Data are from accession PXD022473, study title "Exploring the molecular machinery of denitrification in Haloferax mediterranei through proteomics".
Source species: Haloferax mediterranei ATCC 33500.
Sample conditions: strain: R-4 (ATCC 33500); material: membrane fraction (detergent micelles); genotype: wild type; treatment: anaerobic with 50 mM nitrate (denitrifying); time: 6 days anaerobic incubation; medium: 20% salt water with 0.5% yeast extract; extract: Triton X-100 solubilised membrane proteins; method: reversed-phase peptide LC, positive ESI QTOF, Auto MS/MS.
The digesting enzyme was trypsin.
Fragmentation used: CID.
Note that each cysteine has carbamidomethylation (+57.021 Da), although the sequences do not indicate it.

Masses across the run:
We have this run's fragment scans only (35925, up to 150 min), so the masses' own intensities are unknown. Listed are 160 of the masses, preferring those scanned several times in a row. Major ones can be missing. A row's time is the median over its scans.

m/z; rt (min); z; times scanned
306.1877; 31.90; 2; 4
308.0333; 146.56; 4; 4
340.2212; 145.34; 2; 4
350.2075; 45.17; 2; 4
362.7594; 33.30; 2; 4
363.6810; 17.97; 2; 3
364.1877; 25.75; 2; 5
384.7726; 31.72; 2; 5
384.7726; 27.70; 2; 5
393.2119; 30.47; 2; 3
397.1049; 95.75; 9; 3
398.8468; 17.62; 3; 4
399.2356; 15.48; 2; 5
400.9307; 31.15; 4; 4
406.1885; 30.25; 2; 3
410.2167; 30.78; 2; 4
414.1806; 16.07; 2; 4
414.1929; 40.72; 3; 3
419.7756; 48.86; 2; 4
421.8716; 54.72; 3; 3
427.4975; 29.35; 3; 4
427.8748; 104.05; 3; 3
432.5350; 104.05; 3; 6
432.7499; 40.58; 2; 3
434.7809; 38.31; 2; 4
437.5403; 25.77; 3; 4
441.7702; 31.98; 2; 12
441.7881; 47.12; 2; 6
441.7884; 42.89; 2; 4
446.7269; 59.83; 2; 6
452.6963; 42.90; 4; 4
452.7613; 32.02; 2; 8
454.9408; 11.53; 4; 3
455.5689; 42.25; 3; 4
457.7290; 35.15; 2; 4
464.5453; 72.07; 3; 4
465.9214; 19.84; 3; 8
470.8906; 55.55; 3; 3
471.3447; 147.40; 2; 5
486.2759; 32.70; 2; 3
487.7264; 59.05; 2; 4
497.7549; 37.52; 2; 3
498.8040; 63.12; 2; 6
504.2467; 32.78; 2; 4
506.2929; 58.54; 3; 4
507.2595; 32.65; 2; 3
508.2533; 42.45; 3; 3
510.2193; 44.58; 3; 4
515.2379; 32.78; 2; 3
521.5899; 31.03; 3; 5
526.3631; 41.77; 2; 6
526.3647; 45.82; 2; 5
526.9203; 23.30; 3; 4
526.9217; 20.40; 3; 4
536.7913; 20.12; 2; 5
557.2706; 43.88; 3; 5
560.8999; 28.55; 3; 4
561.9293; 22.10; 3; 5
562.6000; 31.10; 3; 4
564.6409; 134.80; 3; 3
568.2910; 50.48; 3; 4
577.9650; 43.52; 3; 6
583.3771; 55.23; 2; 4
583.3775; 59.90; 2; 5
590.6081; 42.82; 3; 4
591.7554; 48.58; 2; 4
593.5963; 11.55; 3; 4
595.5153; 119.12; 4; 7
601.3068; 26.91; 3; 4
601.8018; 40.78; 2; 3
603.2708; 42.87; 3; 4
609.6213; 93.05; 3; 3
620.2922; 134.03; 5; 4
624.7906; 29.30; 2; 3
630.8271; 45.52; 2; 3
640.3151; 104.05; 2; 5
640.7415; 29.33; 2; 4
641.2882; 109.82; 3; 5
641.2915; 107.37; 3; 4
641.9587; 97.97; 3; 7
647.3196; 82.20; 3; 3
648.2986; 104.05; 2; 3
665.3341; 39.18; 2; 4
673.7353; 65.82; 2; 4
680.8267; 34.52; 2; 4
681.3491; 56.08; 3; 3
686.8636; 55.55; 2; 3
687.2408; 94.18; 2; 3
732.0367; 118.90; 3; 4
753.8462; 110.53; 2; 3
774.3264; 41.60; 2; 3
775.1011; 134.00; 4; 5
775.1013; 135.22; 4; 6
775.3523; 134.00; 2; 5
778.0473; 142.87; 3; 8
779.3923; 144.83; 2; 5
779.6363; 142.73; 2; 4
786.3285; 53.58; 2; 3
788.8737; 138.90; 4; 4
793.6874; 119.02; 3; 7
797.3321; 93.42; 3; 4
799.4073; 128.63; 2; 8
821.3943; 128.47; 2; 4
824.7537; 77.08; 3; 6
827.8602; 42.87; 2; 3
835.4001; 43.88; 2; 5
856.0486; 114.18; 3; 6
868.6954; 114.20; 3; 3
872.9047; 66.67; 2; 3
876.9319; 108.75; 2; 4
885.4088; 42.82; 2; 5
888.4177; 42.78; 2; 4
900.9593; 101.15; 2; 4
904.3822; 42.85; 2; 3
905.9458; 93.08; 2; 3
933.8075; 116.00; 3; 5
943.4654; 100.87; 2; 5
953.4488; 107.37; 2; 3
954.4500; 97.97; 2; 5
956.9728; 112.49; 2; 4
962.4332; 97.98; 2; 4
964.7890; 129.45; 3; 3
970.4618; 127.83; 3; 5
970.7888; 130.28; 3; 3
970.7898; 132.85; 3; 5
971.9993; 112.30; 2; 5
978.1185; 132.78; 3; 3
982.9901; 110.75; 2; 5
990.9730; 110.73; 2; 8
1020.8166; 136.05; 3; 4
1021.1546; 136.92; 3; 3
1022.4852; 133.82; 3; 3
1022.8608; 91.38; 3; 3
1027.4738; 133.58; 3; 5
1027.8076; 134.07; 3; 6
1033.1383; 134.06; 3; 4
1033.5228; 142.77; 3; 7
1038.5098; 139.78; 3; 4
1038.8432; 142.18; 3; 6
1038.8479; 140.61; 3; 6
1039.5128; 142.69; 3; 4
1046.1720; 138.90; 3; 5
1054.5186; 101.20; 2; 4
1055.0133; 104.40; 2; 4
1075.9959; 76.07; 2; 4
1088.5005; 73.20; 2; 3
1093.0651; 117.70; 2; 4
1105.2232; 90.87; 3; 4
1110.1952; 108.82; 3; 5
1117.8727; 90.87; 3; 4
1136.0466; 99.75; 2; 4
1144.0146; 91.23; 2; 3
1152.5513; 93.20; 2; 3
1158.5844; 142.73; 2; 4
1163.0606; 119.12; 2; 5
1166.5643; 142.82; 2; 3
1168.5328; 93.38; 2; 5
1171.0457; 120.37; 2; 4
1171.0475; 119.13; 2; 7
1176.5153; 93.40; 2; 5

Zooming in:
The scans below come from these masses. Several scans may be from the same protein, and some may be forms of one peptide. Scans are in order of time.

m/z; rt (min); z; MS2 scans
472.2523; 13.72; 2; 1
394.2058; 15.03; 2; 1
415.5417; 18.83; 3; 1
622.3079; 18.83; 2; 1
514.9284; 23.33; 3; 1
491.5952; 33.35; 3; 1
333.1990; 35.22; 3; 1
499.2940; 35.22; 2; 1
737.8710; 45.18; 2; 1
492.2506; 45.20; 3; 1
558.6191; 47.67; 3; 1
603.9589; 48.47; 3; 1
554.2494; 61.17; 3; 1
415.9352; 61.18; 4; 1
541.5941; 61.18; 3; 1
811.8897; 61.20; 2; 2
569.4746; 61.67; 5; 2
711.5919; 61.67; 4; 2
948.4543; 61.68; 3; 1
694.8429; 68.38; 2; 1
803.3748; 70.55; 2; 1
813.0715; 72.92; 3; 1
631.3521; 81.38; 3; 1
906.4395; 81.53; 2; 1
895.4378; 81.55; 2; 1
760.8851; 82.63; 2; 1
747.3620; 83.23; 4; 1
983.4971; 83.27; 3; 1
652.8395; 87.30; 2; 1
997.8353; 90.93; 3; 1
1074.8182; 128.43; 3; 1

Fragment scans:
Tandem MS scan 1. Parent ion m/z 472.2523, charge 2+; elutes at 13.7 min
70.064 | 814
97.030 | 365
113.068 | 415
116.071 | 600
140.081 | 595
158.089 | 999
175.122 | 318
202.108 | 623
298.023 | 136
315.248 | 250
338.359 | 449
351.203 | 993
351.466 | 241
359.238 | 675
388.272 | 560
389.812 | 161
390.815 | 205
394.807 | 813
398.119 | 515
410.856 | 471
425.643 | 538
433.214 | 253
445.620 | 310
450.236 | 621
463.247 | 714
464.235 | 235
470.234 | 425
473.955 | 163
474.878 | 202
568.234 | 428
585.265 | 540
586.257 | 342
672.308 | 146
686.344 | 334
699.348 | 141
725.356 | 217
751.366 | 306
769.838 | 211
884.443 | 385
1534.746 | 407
Potential peptides:
* RTPDDLAR (60%)
Protein: proline dehydrogenase (yusM, I3R3V4), if the peptide is right
Peak assignments:
m/z 70.064: immonium P
m/z 463.247: precursor-H2O++
m/z 359.238: y3+
m/z 585.265: b5+
m/z 568.234: b5-NH3+
m/z 470.234: b4+
m/z 686.344: y6+
m/z 175.122: y1+
m/z 751.366: b7-H2O+

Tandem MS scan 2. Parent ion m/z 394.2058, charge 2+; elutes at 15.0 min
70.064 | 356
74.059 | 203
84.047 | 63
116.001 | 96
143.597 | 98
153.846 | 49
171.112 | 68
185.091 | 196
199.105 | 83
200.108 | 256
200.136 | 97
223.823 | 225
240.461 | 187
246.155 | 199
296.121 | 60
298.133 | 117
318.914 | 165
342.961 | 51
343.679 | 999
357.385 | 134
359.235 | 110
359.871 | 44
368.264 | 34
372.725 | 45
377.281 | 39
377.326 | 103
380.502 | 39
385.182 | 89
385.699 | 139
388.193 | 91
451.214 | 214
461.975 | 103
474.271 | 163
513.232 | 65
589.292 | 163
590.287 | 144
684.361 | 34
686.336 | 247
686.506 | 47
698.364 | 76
Potential peptides:
* TPDDLAR (90%)
Protein: proline dehydrogenase (yusM, I3R3V4)
Peak assignments:
m/z 343.679: y6++
m/z 70.064: immonium P
m/z 686.336: y6+
m/z 74.059: a1+
m/z 246.155: y2+
m/z 474.271: y4+
m/z 589.292: y5+
m/z 359.235: y3+
m/z 199.105: b2+
m/z 171.112: a2+
m/z 296.121: b3-H2O+

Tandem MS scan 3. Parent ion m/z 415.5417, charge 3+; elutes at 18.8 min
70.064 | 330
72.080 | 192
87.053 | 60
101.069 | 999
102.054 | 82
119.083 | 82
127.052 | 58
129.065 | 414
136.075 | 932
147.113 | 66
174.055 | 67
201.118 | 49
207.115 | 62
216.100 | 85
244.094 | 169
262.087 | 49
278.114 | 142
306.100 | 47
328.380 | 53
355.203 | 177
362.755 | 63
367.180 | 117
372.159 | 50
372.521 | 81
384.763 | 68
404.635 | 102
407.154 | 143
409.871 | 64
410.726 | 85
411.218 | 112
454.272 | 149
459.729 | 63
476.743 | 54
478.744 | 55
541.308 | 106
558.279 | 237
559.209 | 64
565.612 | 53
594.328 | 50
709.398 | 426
Potential peptides:
* GAYNEPASVAHK via the M+1 peak (99%)
Protein: proline dehydrogenase (yusM, I3R3V4)
Peak assignments:
m/z 101.069: a2+
m/z 136.075: immonium Y
m/z 709.398: y7+
m/z 129.065: b2+
m/z 70.064: immonium P
m/z 558.279: y10++
m/z 72.080: immonium V
m/z 355.203: y3+
m/z 244.094: int NE
m/z 454.272: y4+
m/z 407.154: int YNE
m/z 278.114: int YN
m/z 411.218: y8-NH3++
m/z 541.308: y5+
m/z 410.726: y8-H2O++
m/z 102.054: immonium E
m/z 372.521: y10+++
m/z 147.113: y1+
m/z 476.743: y9++
m/z 594.328: y6-H2O+

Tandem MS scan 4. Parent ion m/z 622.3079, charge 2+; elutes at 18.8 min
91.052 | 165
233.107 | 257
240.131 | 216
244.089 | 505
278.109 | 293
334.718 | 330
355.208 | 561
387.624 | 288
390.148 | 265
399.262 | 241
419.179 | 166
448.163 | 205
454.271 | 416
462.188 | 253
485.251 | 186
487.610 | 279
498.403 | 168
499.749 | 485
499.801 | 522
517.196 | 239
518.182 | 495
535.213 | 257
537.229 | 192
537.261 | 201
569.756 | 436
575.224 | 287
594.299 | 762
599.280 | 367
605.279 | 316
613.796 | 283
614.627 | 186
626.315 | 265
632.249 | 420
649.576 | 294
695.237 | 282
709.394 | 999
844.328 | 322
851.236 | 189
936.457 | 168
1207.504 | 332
Potential peptides:
* GAYNEPASVAHK (90%)
Protein: proline dehydrogenase (yusM, I3R3V4)
Peak assignments:
m/z 709.394: y7+
m/z 355.208: y3+
m/z 518.182: b5-NH3+
m/z 454.271: y4+
m/z 613.796: precursor-NH3++
m/z 535.213: b5+
m/z 517.196: b5-H2O+

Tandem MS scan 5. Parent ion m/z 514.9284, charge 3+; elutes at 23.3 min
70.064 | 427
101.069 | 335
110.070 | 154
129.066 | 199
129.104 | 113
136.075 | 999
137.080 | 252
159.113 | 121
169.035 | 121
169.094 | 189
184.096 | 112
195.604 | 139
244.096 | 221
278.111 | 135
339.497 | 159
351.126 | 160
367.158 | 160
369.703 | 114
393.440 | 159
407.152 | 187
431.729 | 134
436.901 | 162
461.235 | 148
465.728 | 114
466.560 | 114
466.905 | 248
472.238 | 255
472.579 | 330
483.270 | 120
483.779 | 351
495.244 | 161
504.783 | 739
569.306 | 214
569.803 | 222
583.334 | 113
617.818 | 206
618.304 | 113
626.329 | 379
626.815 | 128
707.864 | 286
Potential peptides:
* GAYNEPASVAHKQK(carb) (30%)
* GAYNEPASVAHK(carb)QK (10%)
The peaks do not settle the modification site.
Protein: proline dehydrogenase (yusM, I3R3V4), if the peptide is right
Peak assignments (top candidate):
m/z 136.075: immonium Y
m/z 504.783: y9++
m/z 70.064: immonium P
m/z 626.329: y11++
m/z 101.069: a2+
m/z 707.864: y12++
m/z 137.080: immonium Y isotope
m/z 569.803: y10++ isotope
m/z 244.096: int NE
m/z 569.306: y10++
m/z 617.818: y11-NH3++
m/z 129.066: b2+
m/z 110.070: immonium H
m/z 583.334: y4+

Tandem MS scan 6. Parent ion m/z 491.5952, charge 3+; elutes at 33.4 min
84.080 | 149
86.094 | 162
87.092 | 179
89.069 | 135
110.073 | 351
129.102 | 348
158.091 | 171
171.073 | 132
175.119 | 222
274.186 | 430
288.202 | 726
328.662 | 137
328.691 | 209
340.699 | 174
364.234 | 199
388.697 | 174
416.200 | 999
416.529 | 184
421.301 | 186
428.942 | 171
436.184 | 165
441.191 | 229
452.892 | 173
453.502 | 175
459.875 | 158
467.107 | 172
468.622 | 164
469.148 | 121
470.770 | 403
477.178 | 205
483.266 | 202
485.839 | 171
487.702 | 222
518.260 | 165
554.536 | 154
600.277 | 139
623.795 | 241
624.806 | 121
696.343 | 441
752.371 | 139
Potential peptides:
* LLHEEVPHEDVR (90%)
Protein: Peptidase (pepP, I3R7B8)
Peak assignments:
m/z 416.200: y10+++
m/z 274.186: y2+
m/z 110.073: immonium H
m/z 623.795: y10++
m/z 175.119: y1+
m/z 364.234: b3+
m/z 158.091: y1-NH3+
m/z 518.260: y4+
m/z 86.094: immonium L/I
m/z 752.371: y6+

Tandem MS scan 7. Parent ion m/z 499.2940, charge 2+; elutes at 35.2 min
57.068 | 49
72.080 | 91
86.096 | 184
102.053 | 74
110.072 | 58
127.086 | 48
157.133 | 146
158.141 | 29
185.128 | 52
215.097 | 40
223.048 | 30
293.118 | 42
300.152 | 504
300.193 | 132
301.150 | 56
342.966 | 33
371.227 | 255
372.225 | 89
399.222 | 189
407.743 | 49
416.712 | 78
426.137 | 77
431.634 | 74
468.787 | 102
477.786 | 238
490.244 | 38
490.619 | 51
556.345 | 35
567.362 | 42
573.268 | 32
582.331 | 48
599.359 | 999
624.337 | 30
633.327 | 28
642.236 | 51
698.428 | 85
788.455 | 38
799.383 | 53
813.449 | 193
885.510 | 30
Potential peptides:
* LADVPGK(carb)VR (40%)
Protein: proline dehydrogenase (yusM, I3R3V4), if the peptide is right
Peak assignments:
m/z 599.359: y5+
m/z 300.152: b3+
m/z 371.227: a4+
m/z 813.449: y7+
m/z 399.222: b4+
m/z 86.096: immonium L/I
m/z 157.133: a2+
m/z 72.080: immonium V
m/z 698.428: y6+
m/z 185.128: b2+
m/z 582.331: y5-NH3+

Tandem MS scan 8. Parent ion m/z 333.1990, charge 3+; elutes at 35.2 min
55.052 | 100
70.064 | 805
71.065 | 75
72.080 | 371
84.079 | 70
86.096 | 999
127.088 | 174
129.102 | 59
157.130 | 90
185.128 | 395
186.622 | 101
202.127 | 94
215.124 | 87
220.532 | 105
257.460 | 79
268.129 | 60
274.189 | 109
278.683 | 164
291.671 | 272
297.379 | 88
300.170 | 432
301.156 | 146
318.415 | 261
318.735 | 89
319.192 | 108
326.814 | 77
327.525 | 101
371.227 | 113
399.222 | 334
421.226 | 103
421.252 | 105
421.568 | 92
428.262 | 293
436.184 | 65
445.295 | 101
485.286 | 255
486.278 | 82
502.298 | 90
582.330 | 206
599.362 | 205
Potential peptides:
* LADVPGK(carb)VR (90%)
Protein: proline dehydrogenase (yusM, I3R3V4)
Peak assignments:
m/z 86.096: immonium L/I
m/z 70.064: immonium P
m/z 185.128: b2+
m/z 72.080: immonium V
m/z 399.222: b4+
m/z 428.262: y3-NH3+
m/z 291.671: y5-NH3++
m/z 485.286: y4-NH3+
m/z 582.330: y5-NH3+
m/z 599.362: y5+
m/z 371.227: a4+
m/z 274.189: y2+
m/z 445.295: y3+
m/z 327.525: precursor-NH3+++

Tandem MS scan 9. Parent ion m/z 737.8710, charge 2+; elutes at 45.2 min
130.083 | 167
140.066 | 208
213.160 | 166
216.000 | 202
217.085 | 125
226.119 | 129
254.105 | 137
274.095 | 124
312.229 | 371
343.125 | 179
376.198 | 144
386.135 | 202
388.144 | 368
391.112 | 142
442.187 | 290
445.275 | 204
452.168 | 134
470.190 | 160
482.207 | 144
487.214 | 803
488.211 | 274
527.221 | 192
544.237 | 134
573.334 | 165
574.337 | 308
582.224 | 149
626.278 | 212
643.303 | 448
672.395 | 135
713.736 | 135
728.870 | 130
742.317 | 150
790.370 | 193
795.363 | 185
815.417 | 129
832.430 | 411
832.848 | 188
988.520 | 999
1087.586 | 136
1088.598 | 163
Potential peptides:
* TDGNVGVCVQANLK (99%)
Protein: proline dehydrogenase (yusM, I3R3V4)
Peak assignments:
m/z 988.520: y9+
m/z 487.214: b5+
m/z 643.303: b7+
m/z 832.430: y7+
m/z 388.144: b4+
m/z 626.278: b7-NH3+
m/z 445.275: y4+
m/z 573.334: y5+
m/z 1088.598: y10+ isotope
m/z 470.190: b5-NH3+
m/z 1087.586: y10+
m/z 672.395: y6+
m/z 544.237: b6+
m/z 728.870: precursor-H2O++
m/z 815.417: y7-NH3+
m/z 217.085: b2+

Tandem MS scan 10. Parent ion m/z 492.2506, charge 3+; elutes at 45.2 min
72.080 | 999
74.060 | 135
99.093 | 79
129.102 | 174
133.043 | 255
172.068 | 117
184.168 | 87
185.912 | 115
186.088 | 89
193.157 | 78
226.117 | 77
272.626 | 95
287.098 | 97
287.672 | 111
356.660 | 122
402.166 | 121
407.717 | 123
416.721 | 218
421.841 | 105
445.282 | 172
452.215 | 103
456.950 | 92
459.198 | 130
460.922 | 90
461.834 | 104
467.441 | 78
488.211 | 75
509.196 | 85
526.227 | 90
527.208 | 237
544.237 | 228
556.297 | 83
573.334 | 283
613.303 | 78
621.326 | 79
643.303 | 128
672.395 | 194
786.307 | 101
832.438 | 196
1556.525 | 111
Same neutral mass as scan 9, in a different charge state and at about the same time. Recurring here: scan 9's b6+, b7+, y4+, y5+, y6+ and y7+.
Potential peptides:
* TDGNVGVCVQANLK (90%)
Protein: proline dehydrogenase (yusM, I3R3V4)
Peak assignments:
m/z 72.080: immonium V
m/z 573.334: y5+
m/z 133.043: immonium C(cam)
m/z 527.208: b6-NH3+
m/z 544.237: b6+
m/z 416.721: y7++
m/z 832.438: y7+
m/z 672.395: y6+
m/z 129.102: y1-H2O+
m/z 445.282: y4+
m/z 74.060: y1++
m/z 459.198: int CVQA
m/z 643.303: b7+
m/z 786.307: b8-NH3+
m/z 287.098: int DGN
m/z 526.227: b6-H2O+
m/z 186.088: int AN
m/z 621.326: y12-NH3++

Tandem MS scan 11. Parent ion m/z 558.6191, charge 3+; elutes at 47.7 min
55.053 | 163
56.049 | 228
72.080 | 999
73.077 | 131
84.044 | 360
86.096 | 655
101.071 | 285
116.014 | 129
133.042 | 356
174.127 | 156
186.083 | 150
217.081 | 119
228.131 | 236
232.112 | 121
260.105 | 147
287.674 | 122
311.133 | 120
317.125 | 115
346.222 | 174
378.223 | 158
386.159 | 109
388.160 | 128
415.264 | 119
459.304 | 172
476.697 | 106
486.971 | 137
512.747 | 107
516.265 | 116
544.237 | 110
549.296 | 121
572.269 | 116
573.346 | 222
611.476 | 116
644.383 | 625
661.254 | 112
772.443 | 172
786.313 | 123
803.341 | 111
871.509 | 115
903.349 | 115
Against scan 10, this peptide measures about 199.11 Da heavier. Shared peaks include scan 10's b6+. Shifted by that mass: that scan's y4+ to 644.383 (y5+ here), y5+ to 772.443 (y6+ here), y6+ to 871.509 (y7+ here).
Potential peptides:
* TDGNVGVCVQANLK(carb)R (90%)
Protein: proline dehydrogenase (yusM, I3R3V4)
Peak assignments:
m/z 72.080: immonium V
m/z 86.096: immonium L/I
m/z 644.383: y5+
m/z 84.044: immonium Q-NH3
m/z 133.042: immonium C(cam)
m/z 101.071: immonium Q
m/z 573.346: y4+
m/z 346.222: y2+
m/z 459.304: y3+
m/z 772.443: y6+
m/z 260.105: int VC
m/z 786.313: b8-NH3+
m/z 232.112: int VC-CO
m/z 217.081: b2+
m/z 871.509: y7+
m/z 317.125: int GVC
m/z 803.341: b8+
m/z 544.237: b6+

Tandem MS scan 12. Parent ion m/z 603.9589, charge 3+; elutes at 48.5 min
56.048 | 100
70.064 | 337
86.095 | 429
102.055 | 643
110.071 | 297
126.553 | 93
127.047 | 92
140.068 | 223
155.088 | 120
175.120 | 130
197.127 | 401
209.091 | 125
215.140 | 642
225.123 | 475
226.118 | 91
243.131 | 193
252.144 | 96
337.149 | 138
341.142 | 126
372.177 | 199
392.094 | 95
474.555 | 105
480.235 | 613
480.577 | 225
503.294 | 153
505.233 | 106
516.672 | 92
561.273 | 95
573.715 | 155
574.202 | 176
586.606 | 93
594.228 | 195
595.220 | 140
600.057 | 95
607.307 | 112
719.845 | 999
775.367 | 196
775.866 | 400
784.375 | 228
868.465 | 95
Potential peptides:
* ELEPQDTEHEVASGLR (90%)
Protein: Peptidase (pepP, I3R7B8)
Peak assignments:
m/z 719.845: y13++
m/z 102.055: a1+
m/z 215.140: a2+
m/z 480.235: y13+++
m/z 225.123: b2-H2O+
m/z 86.095: immonium L/I
m/z 775.866: y14-NH3++
m/z 70.064: immonium P
m/z 110.071: immonium H
m/z 784.375: y14++
m/z 372.177: b3+
m/z 775.367: y14-H2O++
m/z 243.131: b2+
m/z 503.294: y5+
m/z 175.120: y1+
m/z 868.465: y8+
m/z 226.118: int PQ

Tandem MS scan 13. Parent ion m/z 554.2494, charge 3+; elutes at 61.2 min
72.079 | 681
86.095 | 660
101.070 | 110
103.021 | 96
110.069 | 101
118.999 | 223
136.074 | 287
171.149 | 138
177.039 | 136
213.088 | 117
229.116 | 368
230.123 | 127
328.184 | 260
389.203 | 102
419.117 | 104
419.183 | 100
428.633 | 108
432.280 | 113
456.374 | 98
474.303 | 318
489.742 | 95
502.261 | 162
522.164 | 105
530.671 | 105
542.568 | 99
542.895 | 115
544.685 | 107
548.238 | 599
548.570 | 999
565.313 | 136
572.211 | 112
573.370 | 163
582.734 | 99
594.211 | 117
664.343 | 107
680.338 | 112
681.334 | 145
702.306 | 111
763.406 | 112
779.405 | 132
Potential peptides:
* QEADADADAYVSLVR plus a potassium ion in place of a proton (+37.956 Da), site not determined (30%)
Protein: proline dehydrogenase (yusM, I3R3V4), if the peptide is right
Peak assignments:
m/z 548.570: precursor-NH3+++
m/z 72.079: immonium V
m/z 86.095: immonium L/I
m/z 548.238: precursor-H2O+++
m/z 474.303: y4+
m/z 136.074: immonium Y
m/z 573.370: y5+
m/z 702.306: y13++
m/z 101.070: a1+

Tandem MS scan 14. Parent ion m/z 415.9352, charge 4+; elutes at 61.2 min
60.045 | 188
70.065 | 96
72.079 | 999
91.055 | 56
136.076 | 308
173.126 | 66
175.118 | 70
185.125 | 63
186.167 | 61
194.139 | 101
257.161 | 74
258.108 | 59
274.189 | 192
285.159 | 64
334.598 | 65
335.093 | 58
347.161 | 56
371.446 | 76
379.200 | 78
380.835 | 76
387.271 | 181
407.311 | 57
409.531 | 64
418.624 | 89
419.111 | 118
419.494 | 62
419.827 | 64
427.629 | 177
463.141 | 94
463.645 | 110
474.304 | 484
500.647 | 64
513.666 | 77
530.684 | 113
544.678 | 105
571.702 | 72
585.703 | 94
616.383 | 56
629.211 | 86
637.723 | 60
Potential peptides:
* QEADADADAYVSLVR + a calcium ion in place of two protons (+37.947 Da) (site open) (40%)
Protein: proline dehydrogenase (yusM, I3R3V4), if the peptide is right
Peak assignments:
m/z 72.079: immonium V
m/z 474.304: y4+
m/z 136.076: immonium Y
m/z 274.189: y2+
m/z 60.045: immonium S
m/z 387.271: y3+
m/z 194.139: y3++
m/z 257.161: y2-NH3+
m/z 175.118: y1+
m/z 258.108: b2+

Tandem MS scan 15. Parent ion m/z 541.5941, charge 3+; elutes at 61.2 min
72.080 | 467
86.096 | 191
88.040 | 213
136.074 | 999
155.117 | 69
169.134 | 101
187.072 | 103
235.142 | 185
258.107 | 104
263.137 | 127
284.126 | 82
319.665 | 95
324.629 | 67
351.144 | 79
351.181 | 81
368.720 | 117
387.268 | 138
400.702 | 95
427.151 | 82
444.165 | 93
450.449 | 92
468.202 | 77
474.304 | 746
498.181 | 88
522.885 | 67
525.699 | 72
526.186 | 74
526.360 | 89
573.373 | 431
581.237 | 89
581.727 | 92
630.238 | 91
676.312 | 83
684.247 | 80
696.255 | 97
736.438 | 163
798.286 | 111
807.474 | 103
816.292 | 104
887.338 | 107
Potential peptides:
* QEADADADAYVSLVR (99%)
Protein: proline dehydrogenase (yusM, I3R3V4)
Peak assignments:
m/z 136.074: immonium Y
m/z 474.304: y4+
m/z 72.080: immonium V
m/z 573.373: y5+
m/z 88.040: immonium D
m/z 86.096: immonium L/I
m/z 736.438: y6+
m/z 387.268: y3+
m/z 263.137: int YV
m/z 368.720: y6++
m/z 798.286: b8-H2O+
m/z 887.338: b9+
m/z 258.107: b2+
m/z 816.292: b8+
m/z 807.474: y7+
m/z 187.072: int AD
m/z 444.165: b4+
m/z 630.238: b6+
m/z 498.181: b5-NH3+
m/z 427.151: b4-NH3+
m/z 684.247: b7-NH3+

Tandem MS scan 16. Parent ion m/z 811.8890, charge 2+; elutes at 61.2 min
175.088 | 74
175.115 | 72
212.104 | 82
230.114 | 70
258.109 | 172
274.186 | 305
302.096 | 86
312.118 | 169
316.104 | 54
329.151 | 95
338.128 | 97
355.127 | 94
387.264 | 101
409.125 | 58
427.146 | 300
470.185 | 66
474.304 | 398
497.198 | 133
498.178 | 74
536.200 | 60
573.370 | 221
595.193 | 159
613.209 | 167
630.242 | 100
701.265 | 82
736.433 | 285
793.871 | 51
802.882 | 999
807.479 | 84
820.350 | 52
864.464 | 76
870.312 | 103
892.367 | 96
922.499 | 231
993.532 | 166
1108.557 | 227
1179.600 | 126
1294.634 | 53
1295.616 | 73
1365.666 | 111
Same neutral mass as scan 15, in a different charge state and at about the same time. Shared peaks include scan 15's b2+, b6+, y4+, y5+, y6+ and y7+.
Potential peptides:
* QEADADADAYVSLVR (99%)
Protein: proline dehydrogenase (yusM, I3R3V4)
Peak assignments:
m/z 802.882: precursor-H2O++
m/z 474.304: y4+
m/z 274.186: y2+
m/z 427.146: b4-NH3+
m/z 736.433: y6+
m/z 922.499: y8+
m/z 1108.557: y10+
m/z 573.370: y5+
m/z 258.109: b2+
m/z 312.118: b3-NH3+
m/z 613.209: b6-NH3+
m/z 993.532: y9+
m/z 497.198: b5-H2O+
m/z 1179.600: y11+
m/z 1365.666: y13+
m/z 870.312: b9-NH3+
m/z 630.242: b6+
m/z 329.151: b3+
m/z 302.096: int DAD
m/z 807.479: y7+
m/z 701.265: b7+
m/z 498.178: b5-NH3+
m/z 230.114: a2+
m/z 1294.634: y12+

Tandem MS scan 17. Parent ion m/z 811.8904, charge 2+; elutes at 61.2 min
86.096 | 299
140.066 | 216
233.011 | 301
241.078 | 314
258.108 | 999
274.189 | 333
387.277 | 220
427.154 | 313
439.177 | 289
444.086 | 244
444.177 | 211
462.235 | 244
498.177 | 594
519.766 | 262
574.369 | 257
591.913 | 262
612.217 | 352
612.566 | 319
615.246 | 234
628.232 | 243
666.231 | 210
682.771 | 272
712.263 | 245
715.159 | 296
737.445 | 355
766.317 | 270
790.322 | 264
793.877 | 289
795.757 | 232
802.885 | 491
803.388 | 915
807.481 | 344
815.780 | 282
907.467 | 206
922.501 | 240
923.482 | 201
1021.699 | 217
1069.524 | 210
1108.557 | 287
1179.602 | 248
Same precursor as scan 16 and at about the same time. The peaks in common include that scan's b2+, y2+, y7+, y8+, y10+ and y11+.
Potential peptides:
* QEADADADAYVSLVR (99%)
Protein: proline dehydrogenase (yusM, I3R3V4)
Peak assignments:
m/z 258.108: b2+
m/z 803.388: precursor-NH3++
m/z 498.177: b5-NH3+
m/z 802.885: precursor-H2O++
m/z 612.217: b6-H2O+
m/z 807.481: y7+
m/z 274.189: y2+
m/z 241.078: b2-NH3+
m/z 427.154: b4-NH3+
m/z 86.096: immonium L/I
m/z 1108.557: y10+
m/z 1179.602: y11+
m/z 922.501: y8+
m/z 387.277: y3+
m/z 444.177: b4+

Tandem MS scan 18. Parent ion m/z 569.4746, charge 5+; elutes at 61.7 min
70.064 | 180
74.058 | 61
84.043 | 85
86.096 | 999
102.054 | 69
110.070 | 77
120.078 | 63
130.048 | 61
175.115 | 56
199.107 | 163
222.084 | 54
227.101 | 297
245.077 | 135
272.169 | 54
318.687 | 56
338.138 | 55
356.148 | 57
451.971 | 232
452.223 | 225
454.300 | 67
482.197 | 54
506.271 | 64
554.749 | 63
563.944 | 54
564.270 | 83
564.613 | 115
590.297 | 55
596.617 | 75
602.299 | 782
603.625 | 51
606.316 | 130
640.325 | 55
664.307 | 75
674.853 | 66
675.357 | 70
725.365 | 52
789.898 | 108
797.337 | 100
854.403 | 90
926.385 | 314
Potential peptides:
* (carb)-AEHTSLDELPEETHAEVFEAHRPR (70%)
Protein: Cupin (HFX_2181, I3R6L0), if the peptide is right
Peak assignments:
m/z 86.096: immonium L/I
m/z 602.299: y15+++
m/z 926.385: b8+
m/z 227.101: int PE
m/z 70.064: immonium P
m/z 199.107: int PE-CO
m/z 245.077: int DE
m/z 606.316: y10++
m/z 789.898: y13++
m/z 797.337: b7+
m/z 854.403: y14++
m/z 84.043: immonium E-H2O
m/z 110.070: immonium H
m/z 664.307: b6-H2O+
m/z 675.357: y11++ isotope
m/z 102.054: immonium E
m/z 674.853: y11++
m/z 506.271: y8++
m/z 120.078: immonium F
m/z 74.058: immonium T
m/z 318.687: y5++
m/z 175.115: y1+
m/z 272.169: y2+
m/z 482.197: b4+
m/z 725.365: y12++

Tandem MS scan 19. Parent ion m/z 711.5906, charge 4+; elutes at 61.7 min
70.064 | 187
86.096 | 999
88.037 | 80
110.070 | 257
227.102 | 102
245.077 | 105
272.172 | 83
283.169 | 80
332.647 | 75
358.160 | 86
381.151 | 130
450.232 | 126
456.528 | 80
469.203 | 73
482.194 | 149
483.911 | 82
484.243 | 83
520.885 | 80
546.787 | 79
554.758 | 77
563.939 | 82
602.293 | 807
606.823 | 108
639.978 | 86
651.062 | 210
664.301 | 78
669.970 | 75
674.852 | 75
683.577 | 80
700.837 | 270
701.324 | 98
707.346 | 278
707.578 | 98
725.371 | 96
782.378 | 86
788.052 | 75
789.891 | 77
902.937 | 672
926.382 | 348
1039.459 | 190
Potential peptides:
* (carb)-AEHTSLDELPEETHAEVFEAHRPR (35%)
Protein: Cupin (HFX_2181, I3R6L0), if the peptide is right
Peak assignments:
m/z 86.096: immonium L/I
m/z 602.293: y15+++
m/z 902.937: y15++
m/z 926.382: b8+
m/z 110.070: immonium H
m/z 1039.459: b9+
m/z 70.064: immonium P
m/z 482.194: b4+
m/z 381.151: b3+
m/z 450.232: y11+++
m/z 245.077: int DE
m/z 227.102: int PE
m/z 725.371: y12++
m/z 639.978: y16+++
m/z 358.160: int LDE
m/z 484.243: y12+++ isotope
m/z 272.172: y2+
m/z 483.911: y12+++
m/z 283.169: y4++
m/z 664.301: b6-H2O+
m/z 789.891: y13++
m/z 788.052: y20+++
m/z 674.852: y11++

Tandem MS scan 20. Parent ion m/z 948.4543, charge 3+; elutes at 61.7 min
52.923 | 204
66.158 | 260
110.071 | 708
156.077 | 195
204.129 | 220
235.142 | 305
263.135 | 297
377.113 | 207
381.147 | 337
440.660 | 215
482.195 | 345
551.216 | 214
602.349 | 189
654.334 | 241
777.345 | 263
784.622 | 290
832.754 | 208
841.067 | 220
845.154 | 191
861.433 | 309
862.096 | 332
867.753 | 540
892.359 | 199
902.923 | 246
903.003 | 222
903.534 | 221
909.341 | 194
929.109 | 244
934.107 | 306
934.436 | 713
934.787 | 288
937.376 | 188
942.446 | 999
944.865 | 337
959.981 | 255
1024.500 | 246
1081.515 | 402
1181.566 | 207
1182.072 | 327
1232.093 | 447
Potential peptides:
* (carb)-AEHTSLDELPEETHAEVFEAHRPR (40%)
Protein: Cupin (HFX_2181, I3R6L0), if the peptide is right
Peak assignments:
m/z 942.446: precursor-H2O+++
m/z 110.071: immonium H
m/z 1232.093: y21++
m/z 1081.515: y18++
m/z 482.195: b4+
m/z 381.147: b3+
m/z 1182.072: y20++ isotope
m/z 902.923: y15++
m/z 551.216: b5-H2O+
m/z 1181.566: y20++

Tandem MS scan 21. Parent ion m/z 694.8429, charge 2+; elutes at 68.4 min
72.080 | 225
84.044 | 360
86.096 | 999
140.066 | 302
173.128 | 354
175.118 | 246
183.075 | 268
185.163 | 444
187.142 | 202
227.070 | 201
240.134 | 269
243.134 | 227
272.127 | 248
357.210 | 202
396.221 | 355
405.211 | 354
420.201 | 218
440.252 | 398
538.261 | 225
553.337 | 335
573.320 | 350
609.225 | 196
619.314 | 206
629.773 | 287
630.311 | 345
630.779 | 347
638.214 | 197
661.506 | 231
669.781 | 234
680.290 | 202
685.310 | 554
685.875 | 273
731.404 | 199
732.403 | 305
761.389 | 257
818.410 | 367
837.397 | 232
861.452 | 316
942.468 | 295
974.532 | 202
Potential peptides: none found

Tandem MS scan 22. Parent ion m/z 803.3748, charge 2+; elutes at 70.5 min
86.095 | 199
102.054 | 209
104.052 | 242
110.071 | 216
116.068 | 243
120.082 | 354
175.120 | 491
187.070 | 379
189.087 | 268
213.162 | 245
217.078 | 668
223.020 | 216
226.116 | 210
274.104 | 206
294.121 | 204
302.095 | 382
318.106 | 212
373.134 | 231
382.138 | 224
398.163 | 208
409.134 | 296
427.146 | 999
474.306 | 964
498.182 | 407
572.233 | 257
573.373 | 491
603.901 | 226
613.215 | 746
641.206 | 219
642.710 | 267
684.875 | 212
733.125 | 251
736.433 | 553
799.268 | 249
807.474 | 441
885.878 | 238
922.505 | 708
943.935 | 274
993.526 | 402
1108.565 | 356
Against scan 15, this peptide measures about 17.03 Da lighter. Shared peaks include scan 15's y4+, y5+, y6+ and y7+. Shifted by that mass: scan 15's b4+ to 427.146, b6+ to 613.215, b8+ to 799.268.
Potential peptides:
* (pyro)-QEADADADAYVSLVR (99%)
Protein: proline dehydrogenase (yusM, I3R3V4)
Peak assignments:
m/z 427.146: b4+
m/z 474.306: y4+
m/z 613.215: b6+
m/z 922.505: y8+
m/z 736.433: y6+
m/z 573.373: y5+
m/z 175.120: y1+
m/z 807.474: y7+
m/z 498.182: b5+
m/z 993.526: y9+
m/z 187.070: int AD
m/z 1108.565: y10+
m/z 409.134: b4-H2O+
m/z 799.268: b8+
m/z 213.162: int LV
m/z 373.134: int ADAD
m/z 102.054: immonium E
m/z 86.095: immonium L/I

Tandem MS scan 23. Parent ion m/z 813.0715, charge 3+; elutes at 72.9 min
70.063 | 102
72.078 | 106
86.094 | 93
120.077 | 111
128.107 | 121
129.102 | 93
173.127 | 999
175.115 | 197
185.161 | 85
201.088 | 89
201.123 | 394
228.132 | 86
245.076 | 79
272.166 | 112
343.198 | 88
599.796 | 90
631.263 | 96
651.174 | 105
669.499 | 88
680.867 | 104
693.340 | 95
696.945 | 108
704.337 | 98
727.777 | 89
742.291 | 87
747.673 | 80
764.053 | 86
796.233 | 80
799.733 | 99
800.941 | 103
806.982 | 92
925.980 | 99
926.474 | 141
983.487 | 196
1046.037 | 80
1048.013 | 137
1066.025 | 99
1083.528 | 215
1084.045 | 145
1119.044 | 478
Potential peptides:
* TVAAEDGSVELERPEILHIETE (60%)
Protein: Peptidase (pepP, I3R7B8), if the peptide is right
Peak assignments:
m/z 173.127: a2+
m/z 1119.044: y20++
m/z 201.123: b2+
m/z 1083.528: y19++
m/z 983.487: y8+
m/z 926.474: y16++ isotope
m/z 1048.013: y18++
m/z 272.166: b3+
m/z 72.078: immonium V
m/z 70.063: immonium P
m/z 925.980: y16++
m/z 86.094: immonium L/I
m/z 201.088: int AE
m/z 343.198: b4+
m/z 245.076: int ED

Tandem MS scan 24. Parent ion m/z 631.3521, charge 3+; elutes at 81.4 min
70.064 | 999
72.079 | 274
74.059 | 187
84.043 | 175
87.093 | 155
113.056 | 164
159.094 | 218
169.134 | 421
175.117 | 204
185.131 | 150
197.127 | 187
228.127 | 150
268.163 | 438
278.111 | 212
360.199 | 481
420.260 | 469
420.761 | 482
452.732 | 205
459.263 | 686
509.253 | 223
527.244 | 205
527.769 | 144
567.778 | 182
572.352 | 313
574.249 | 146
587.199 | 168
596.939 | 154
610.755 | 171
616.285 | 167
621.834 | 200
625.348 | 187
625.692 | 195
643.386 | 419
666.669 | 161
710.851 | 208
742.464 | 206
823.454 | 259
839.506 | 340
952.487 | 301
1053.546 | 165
Potential peptides:
* VTLHAMGIETPVALVGGAR (99%)
Protein: Peptidase (pepP, I3R7B8)
Peak assignments:
m/z 70.064: immonium P
m/z 459.263: y5+
m/z 420.761: y9++ isotope
m/z 360.199: y4+
m/z 420.260: y9++
m/z 268.163: int PVA
m/z 169.134: int PV-CO
m/z 643.386: y7+
m/z 839.506: y9+
m/z 572.352: y6+
m/z 952.487: b9+
m/z 72.079: immonium V
m/z 823.454: b8+
m/z 742.464: y8+
m/z 175.117: y1+
m/z 74.059: immonium T
m/z 625.348: precursor-H2O+++
m/z 197.127: int PV
m/z 1053.546: b10+

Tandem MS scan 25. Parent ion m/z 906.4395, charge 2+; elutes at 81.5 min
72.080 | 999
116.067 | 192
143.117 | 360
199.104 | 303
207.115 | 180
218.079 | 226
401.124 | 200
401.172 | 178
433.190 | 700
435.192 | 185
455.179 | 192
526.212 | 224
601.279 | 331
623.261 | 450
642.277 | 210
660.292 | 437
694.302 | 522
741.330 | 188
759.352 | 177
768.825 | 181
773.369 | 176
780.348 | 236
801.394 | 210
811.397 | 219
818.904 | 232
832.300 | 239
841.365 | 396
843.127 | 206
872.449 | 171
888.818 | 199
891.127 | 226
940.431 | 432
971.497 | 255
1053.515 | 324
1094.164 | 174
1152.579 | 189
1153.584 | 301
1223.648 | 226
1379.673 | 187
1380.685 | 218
Potential peptides:
* AVDDSTAVLVFAPAPTSE with a sodium ion in place of a proton (+21.982 Da) (unlocalised) (90%)
Protein: Cupin (HFX_2181, I3R6L0)
Peak assignments:
m/z 72.080: immonium V
m/z 694.302: y7+
m/z 623.261: y6+
m/z 660.292: b7+
m/z 940.431: y9+
m/z 841.365: y8+
m/z 143.117: a2+
m/z 1053.515: y10+
m/z 971.497: b10+
m/z 1223.648: y12+
m/z 526.212: y5+
m/z 642.277: b7-H2O+
m/z 455.179: y4+
m/z 1152.579: y11+
m/z 741.330: b8-H2O+
m/z 401.172: b4+
m/z 759.352: b8+
m/z 872.449: b9+

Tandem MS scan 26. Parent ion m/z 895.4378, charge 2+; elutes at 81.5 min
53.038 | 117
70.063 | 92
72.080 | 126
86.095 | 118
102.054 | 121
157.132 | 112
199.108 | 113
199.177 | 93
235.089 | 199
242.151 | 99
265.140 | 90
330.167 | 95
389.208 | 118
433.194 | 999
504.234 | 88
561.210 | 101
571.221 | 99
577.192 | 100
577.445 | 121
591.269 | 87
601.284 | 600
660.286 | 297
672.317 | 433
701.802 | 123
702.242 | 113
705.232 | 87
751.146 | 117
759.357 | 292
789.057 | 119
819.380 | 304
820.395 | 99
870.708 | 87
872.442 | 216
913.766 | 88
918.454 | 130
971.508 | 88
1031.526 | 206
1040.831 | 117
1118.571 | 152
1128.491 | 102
Against scan 25, the neutral mass is about 22.00 Da lighter. Recurring here: scan 25's b7+, b8+, b9+ and b10+. Shifted by that mass: that scan's y8+ to 819.380, y10+ to 1031.526.
Potential peptides:
* AVDDSTAVLVFAPAPTSE (90%)
Protein: Cupin (HFX_2181, I3R6L0)
Peak assignments:
m/z 433.194: y4+
m/z 601.284: y6+
m/z 672.317: y7+
m/z 819.380: y8+
m/z 660.286: b7+
m/z 759.357: b8+
m/z 872.442: b9+
m/z 1031.526: y10+
m/z 235.089: y2+
m/z 1118.571: b11+
m/z 918.454: y9+
m/z 72.080: immonium V
m/z 102.054: immonium E
m/z 86.095: immonium L/I
m/z 199.108: int PT
m/z 70.063: immonium P
m/z 504.234: y5+
m/z 971.508: b10+

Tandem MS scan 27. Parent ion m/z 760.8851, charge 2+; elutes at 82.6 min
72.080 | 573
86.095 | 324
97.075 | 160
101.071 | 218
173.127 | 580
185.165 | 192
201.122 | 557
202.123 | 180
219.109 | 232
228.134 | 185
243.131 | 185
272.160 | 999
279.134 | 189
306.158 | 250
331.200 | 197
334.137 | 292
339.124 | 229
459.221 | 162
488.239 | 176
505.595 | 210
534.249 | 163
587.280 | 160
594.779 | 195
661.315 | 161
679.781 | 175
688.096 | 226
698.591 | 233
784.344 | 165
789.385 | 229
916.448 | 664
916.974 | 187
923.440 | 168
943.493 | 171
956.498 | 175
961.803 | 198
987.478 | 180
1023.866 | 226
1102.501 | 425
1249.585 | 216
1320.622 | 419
Potential peptides:
* TVAFDAPDWLETR (90%)
Protein: Peptidase (pepP, I3R7B8)
Peak assignments:
m/z 272.160: b3+
m/z 916.448: y7+
m/z 173.127: a2+
m/z 72.080: immonium V
m/z 201.122: b2+
m/z 1102.501: y9+
m/z 1320.622: y11+
m/z 86.095: immonium L/I
m/z 334.137: int AFD
m/z 1249.585: y10+
m/z 243.131: int LE
m/z 987.478: y8+
m/z 534.249: b5+
m/z 587.280: b6-H2O+

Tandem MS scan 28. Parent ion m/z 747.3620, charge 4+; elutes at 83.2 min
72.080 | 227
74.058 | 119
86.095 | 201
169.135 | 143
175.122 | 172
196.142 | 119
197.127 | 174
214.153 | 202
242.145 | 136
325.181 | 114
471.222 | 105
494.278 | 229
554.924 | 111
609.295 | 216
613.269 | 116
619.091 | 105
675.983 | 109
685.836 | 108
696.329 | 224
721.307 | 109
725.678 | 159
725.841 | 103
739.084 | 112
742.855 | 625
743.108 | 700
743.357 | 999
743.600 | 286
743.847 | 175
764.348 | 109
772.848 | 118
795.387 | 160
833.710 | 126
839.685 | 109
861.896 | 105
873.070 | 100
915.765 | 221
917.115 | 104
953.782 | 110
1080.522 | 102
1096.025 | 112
Potential peptides:
* QLGATNLDGCVSVKPSQIGLDVSDTAFR with a calcium ion in place of two protons (+37.947 Da) (unlocalised) (40%)
Protein: proline dehydrogenase (yusM, I3R3V4), if the peptide is right
Peak assignments:
m/z 743.357: precursor-NH3++++ isotope
m/z 743.108: precursor-NH3++++
m/z 742.855: precursor-H2O++++
m/z 494.278: y4+
m/z 72.080: immonium V
m/z 696.329: y6+
m/z 915.765: y26+++
m/z 609.295: y5+
m/z 214.153: a2+
m/z 86.095: immonium L/I
m/z 175.122: y1+
m/z 795.387: y7+
m/z 1080.522: y10+
m/z 873.070: y24+++

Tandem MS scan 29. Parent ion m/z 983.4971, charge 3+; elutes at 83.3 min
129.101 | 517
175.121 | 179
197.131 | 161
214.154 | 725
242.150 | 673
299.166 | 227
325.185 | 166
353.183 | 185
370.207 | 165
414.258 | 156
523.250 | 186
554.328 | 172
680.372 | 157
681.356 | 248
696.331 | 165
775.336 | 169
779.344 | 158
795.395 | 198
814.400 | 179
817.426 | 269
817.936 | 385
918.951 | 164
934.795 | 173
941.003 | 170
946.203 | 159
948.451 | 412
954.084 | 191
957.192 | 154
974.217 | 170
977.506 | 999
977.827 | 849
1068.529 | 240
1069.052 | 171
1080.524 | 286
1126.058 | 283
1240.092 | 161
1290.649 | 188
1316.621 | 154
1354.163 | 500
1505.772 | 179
Potential peptides:
* QLGATNLDGCVSVKPSQIGLDVSDTAFR (90%)
Protein: proline dehydrogenase (yusM, I3R3V4)
Peak assignments:
m/z 977.506: precursor-H2O+++
m/z 977.827: precursor-NH3+++
m/z 214.154: a2+
m/z 242.150: b2+
m/z 1354.163: y26++
m/z 1080.524: y10+
m/z 1126.058: y21++
m/z 817.426: y15++
m/z 681.356: b7-NH3+
m/z 1068.529: y20++
m/z 299.166: b3+
m/z 795.395: y7+
m/z 353.183: b4-NH3+
m/z 175.121: y1+
m/z 1505.772: y14+
m/z 814.400: b16++
m/z 1069.052: b21-NH3++
m/z 696.331: y6+
m/z 370.207: b4+
m/z 680.372: b7-H2O+

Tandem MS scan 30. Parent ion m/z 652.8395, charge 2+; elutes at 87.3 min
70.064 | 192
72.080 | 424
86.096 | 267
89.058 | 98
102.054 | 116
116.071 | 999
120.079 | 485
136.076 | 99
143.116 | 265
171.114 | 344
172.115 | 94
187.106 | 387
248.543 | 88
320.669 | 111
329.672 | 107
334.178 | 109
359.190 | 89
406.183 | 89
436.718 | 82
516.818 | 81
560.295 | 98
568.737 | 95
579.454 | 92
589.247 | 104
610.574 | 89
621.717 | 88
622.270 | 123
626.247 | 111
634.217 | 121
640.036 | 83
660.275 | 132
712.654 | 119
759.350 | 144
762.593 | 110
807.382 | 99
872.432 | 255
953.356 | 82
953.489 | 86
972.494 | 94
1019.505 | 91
Compared with scan 26, the neutral mass is about 485.20 Da lighter. Recurring here: scan 26's b7+, b8+ and b9+. Moved by the same mass: that scan's y8+ to 334.178 (y3+ here).
Potential peptides:
* AVDDSTAVLVFAP (99%)
Protein: Cupin (HFX_2181, I3R6L0)
Peak assignments:
m/z 116.071: y1+
m/z 120.079: immonium F
m/z 72.080: immonium V
m/z 187.106: y2+
m/z 171.114: b2+
m/z 86.096: immonium L/I
m/z 143.116: a2+
m/z 872.432: b9+
m/z 70.064: immonium P
m/z 759.350: b8+
m/z 660.275: b7+
m/z 334.178: y3+
m/z 589.247: b6+
m/z 172.115: b2+ isotope
m/z 359.190: int STAV
m/z 953.489: b10-H2O+

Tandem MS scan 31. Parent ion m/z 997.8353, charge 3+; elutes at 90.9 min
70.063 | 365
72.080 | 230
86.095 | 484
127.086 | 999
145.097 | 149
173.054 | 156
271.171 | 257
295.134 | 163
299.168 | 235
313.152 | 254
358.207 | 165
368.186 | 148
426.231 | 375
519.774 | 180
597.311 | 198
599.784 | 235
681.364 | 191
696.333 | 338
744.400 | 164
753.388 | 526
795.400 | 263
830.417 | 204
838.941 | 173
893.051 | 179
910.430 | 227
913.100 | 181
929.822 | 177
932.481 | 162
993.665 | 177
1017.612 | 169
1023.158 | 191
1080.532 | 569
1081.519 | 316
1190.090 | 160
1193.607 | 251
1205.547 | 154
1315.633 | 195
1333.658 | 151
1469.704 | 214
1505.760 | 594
Potential peptides:
* QLGATNLDGCVSVK(carb)PSQIGLDVSDTAFR (40%)
Protein: proline dehydrogenase (yusM, I3R3V4), if the peptide is right
Peak assignments:
m/z 1505.760: y14+
m/z 1080.532: y10+
m/z 753.388: y14++
m/z 86.095: immonium L/I
m/z 70.063: immonium P
m/z 696.333: y6+
m/z 1081.519: y20-NH3++
m/z 795.400: y7+
m/z 313.152: int PSQ
m/z 1193.607: y11+
m/z 299.168: b3+
m/z 72.080: immonium V
m/z 910.430: y8+
m/z 1469.704: b14-NH3+
m/z 830.417: y15-NH3++
m/z 597.311: y11++
m/z 1315.633: b13+
m/z 681.364: b7-NH3+
m/z 838.941: y15++
m/z 358.207: int SVK(carb)
m/z 173.054: int DG

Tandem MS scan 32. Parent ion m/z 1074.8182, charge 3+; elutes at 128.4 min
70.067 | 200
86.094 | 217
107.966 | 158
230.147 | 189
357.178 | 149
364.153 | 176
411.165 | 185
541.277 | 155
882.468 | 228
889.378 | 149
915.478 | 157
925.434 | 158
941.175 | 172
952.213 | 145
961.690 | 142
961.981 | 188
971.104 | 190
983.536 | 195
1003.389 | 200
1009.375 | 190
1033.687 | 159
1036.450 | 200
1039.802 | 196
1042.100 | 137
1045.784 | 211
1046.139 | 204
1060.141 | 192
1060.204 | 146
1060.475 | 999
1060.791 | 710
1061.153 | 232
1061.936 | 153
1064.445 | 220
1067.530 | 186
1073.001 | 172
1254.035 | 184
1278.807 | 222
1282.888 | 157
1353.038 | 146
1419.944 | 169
Potential peptides: unassigned

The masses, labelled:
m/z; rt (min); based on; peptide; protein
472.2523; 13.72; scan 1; RTPDDLAR (uncertain); yusM, if the peptide is right
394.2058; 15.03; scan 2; TPDDLAR; yusM
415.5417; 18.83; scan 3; GAYNEPASVAHK via the M+1 peak; yusM
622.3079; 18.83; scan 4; GAYNEPASVAHK; yusM
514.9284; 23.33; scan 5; GAYNEPASVAHKQK(carb) (only a guess); yusM, if the peptide is right
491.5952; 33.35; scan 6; LLHEEVPHEDVR; pepP
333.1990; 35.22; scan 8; LADVPGK(carb)VR; yusM
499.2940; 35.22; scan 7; LADVPGK(carb)VR (only a guess); yusM, if the peptide is right
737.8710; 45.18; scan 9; TDGNVGVCVQANLK; yusM
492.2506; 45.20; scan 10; TDGNVGVCVQANLK; yusM
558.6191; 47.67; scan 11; TDGNVGVCVQANLK(carb)R; yusM
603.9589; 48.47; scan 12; ELEPQDTEHEVASGLR; pepP
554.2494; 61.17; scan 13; QEADADADAYVSLVR with a potassium ion in place of a proton (+37.956 Da) (unlocalised) (only a guess); yusM, if the peptide is right
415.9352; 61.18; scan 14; QEADADADAYVSLVR with a calcium ion in place of two protons (+37.947 Da); the site is not settled (only a guess); yusM, if the peptide is right
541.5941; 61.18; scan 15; QEADADADAYVSLVR; yusM
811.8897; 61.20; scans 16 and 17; QEADADADAYVSLVR; yusM
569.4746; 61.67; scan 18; (carb)-AEHTSLDELPEETHAEVFEAHRPR (uncertain); Cupin (I3R6L0), if the peptide is right
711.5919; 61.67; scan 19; (carb)-AEHTSLDELPEETHAEVFEAHRPR (only a guess); Cupin (I3R6L0), if the peptide is right
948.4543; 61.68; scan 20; (carb)-AEHTSLDELPEETHAEVFEAHRPR (only a guess); Cupin (I3R6L0), if the peptide is right
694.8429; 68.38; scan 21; not assigned; -
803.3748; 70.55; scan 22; (pyro)-QEADADADAYVSLVR; yusM
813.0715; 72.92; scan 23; TVAAEDGSVELERPEILHIETE (uncertain); pepP, if the peptide is right
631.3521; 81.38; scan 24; VTLHAMGIETPVALVGGAR; pepP
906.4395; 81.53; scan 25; AVDDSTAVLVFAPAPTSE, carrying a sodium ion in place of a proton (+21.982 Da) at an undetermined site; Cupin (I3R6L0)
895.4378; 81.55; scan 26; AVDDSTAVLVFAPAPTSE; Cupin (I3R6L0)
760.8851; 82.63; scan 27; TVAFDAPDWLETR; pepP
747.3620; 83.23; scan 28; QLGATNLDGCVSVKPSQIGLDVSDTAFR with a calcium ion in place of two protons (+37.947 Da) (unlocalised) (only a guess); yusM, if the peptide is right
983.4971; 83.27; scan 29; QLGATNLDGCVSVKPSQIGLDVSDTAFR; yusM
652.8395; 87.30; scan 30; AVDDSTAVLVFAP; Cupin (I3R6L0)
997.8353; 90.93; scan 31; QLGATNLDGCVSVK(carb)PSQIGLDVSDTAFR (only a guess); yusM, if the peptide is right
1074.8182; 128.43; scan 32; not assigned; -

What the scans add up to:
- Scans 2, 3, 4, 8, 9, 10, 11, 15, 16, 17, 22 and 29: 7 peptides of proline dehydrogenase (yusM, I3R3V4). These scans cover residues 45-87, 128-158 and 162-173 of its 279 residues. Scans 1, 5, 7, 13, 14, 28 and 31 may belong here too.
- Scans 6, 12, 24 and 27: 4 peptides of Peptidase (pepP, I3R7B8). These scans cover residues 72-83, 152-186 and 223-235 of its 368 residues. Scan 23 may belong here too.
- Scans 25, 26 and 30: 2 peptides of Cupin (HFX_2181, I3R6L0). These scans cover residues 85-102 of its 102 residues. Scans 18, 19 and 20 may belong here too.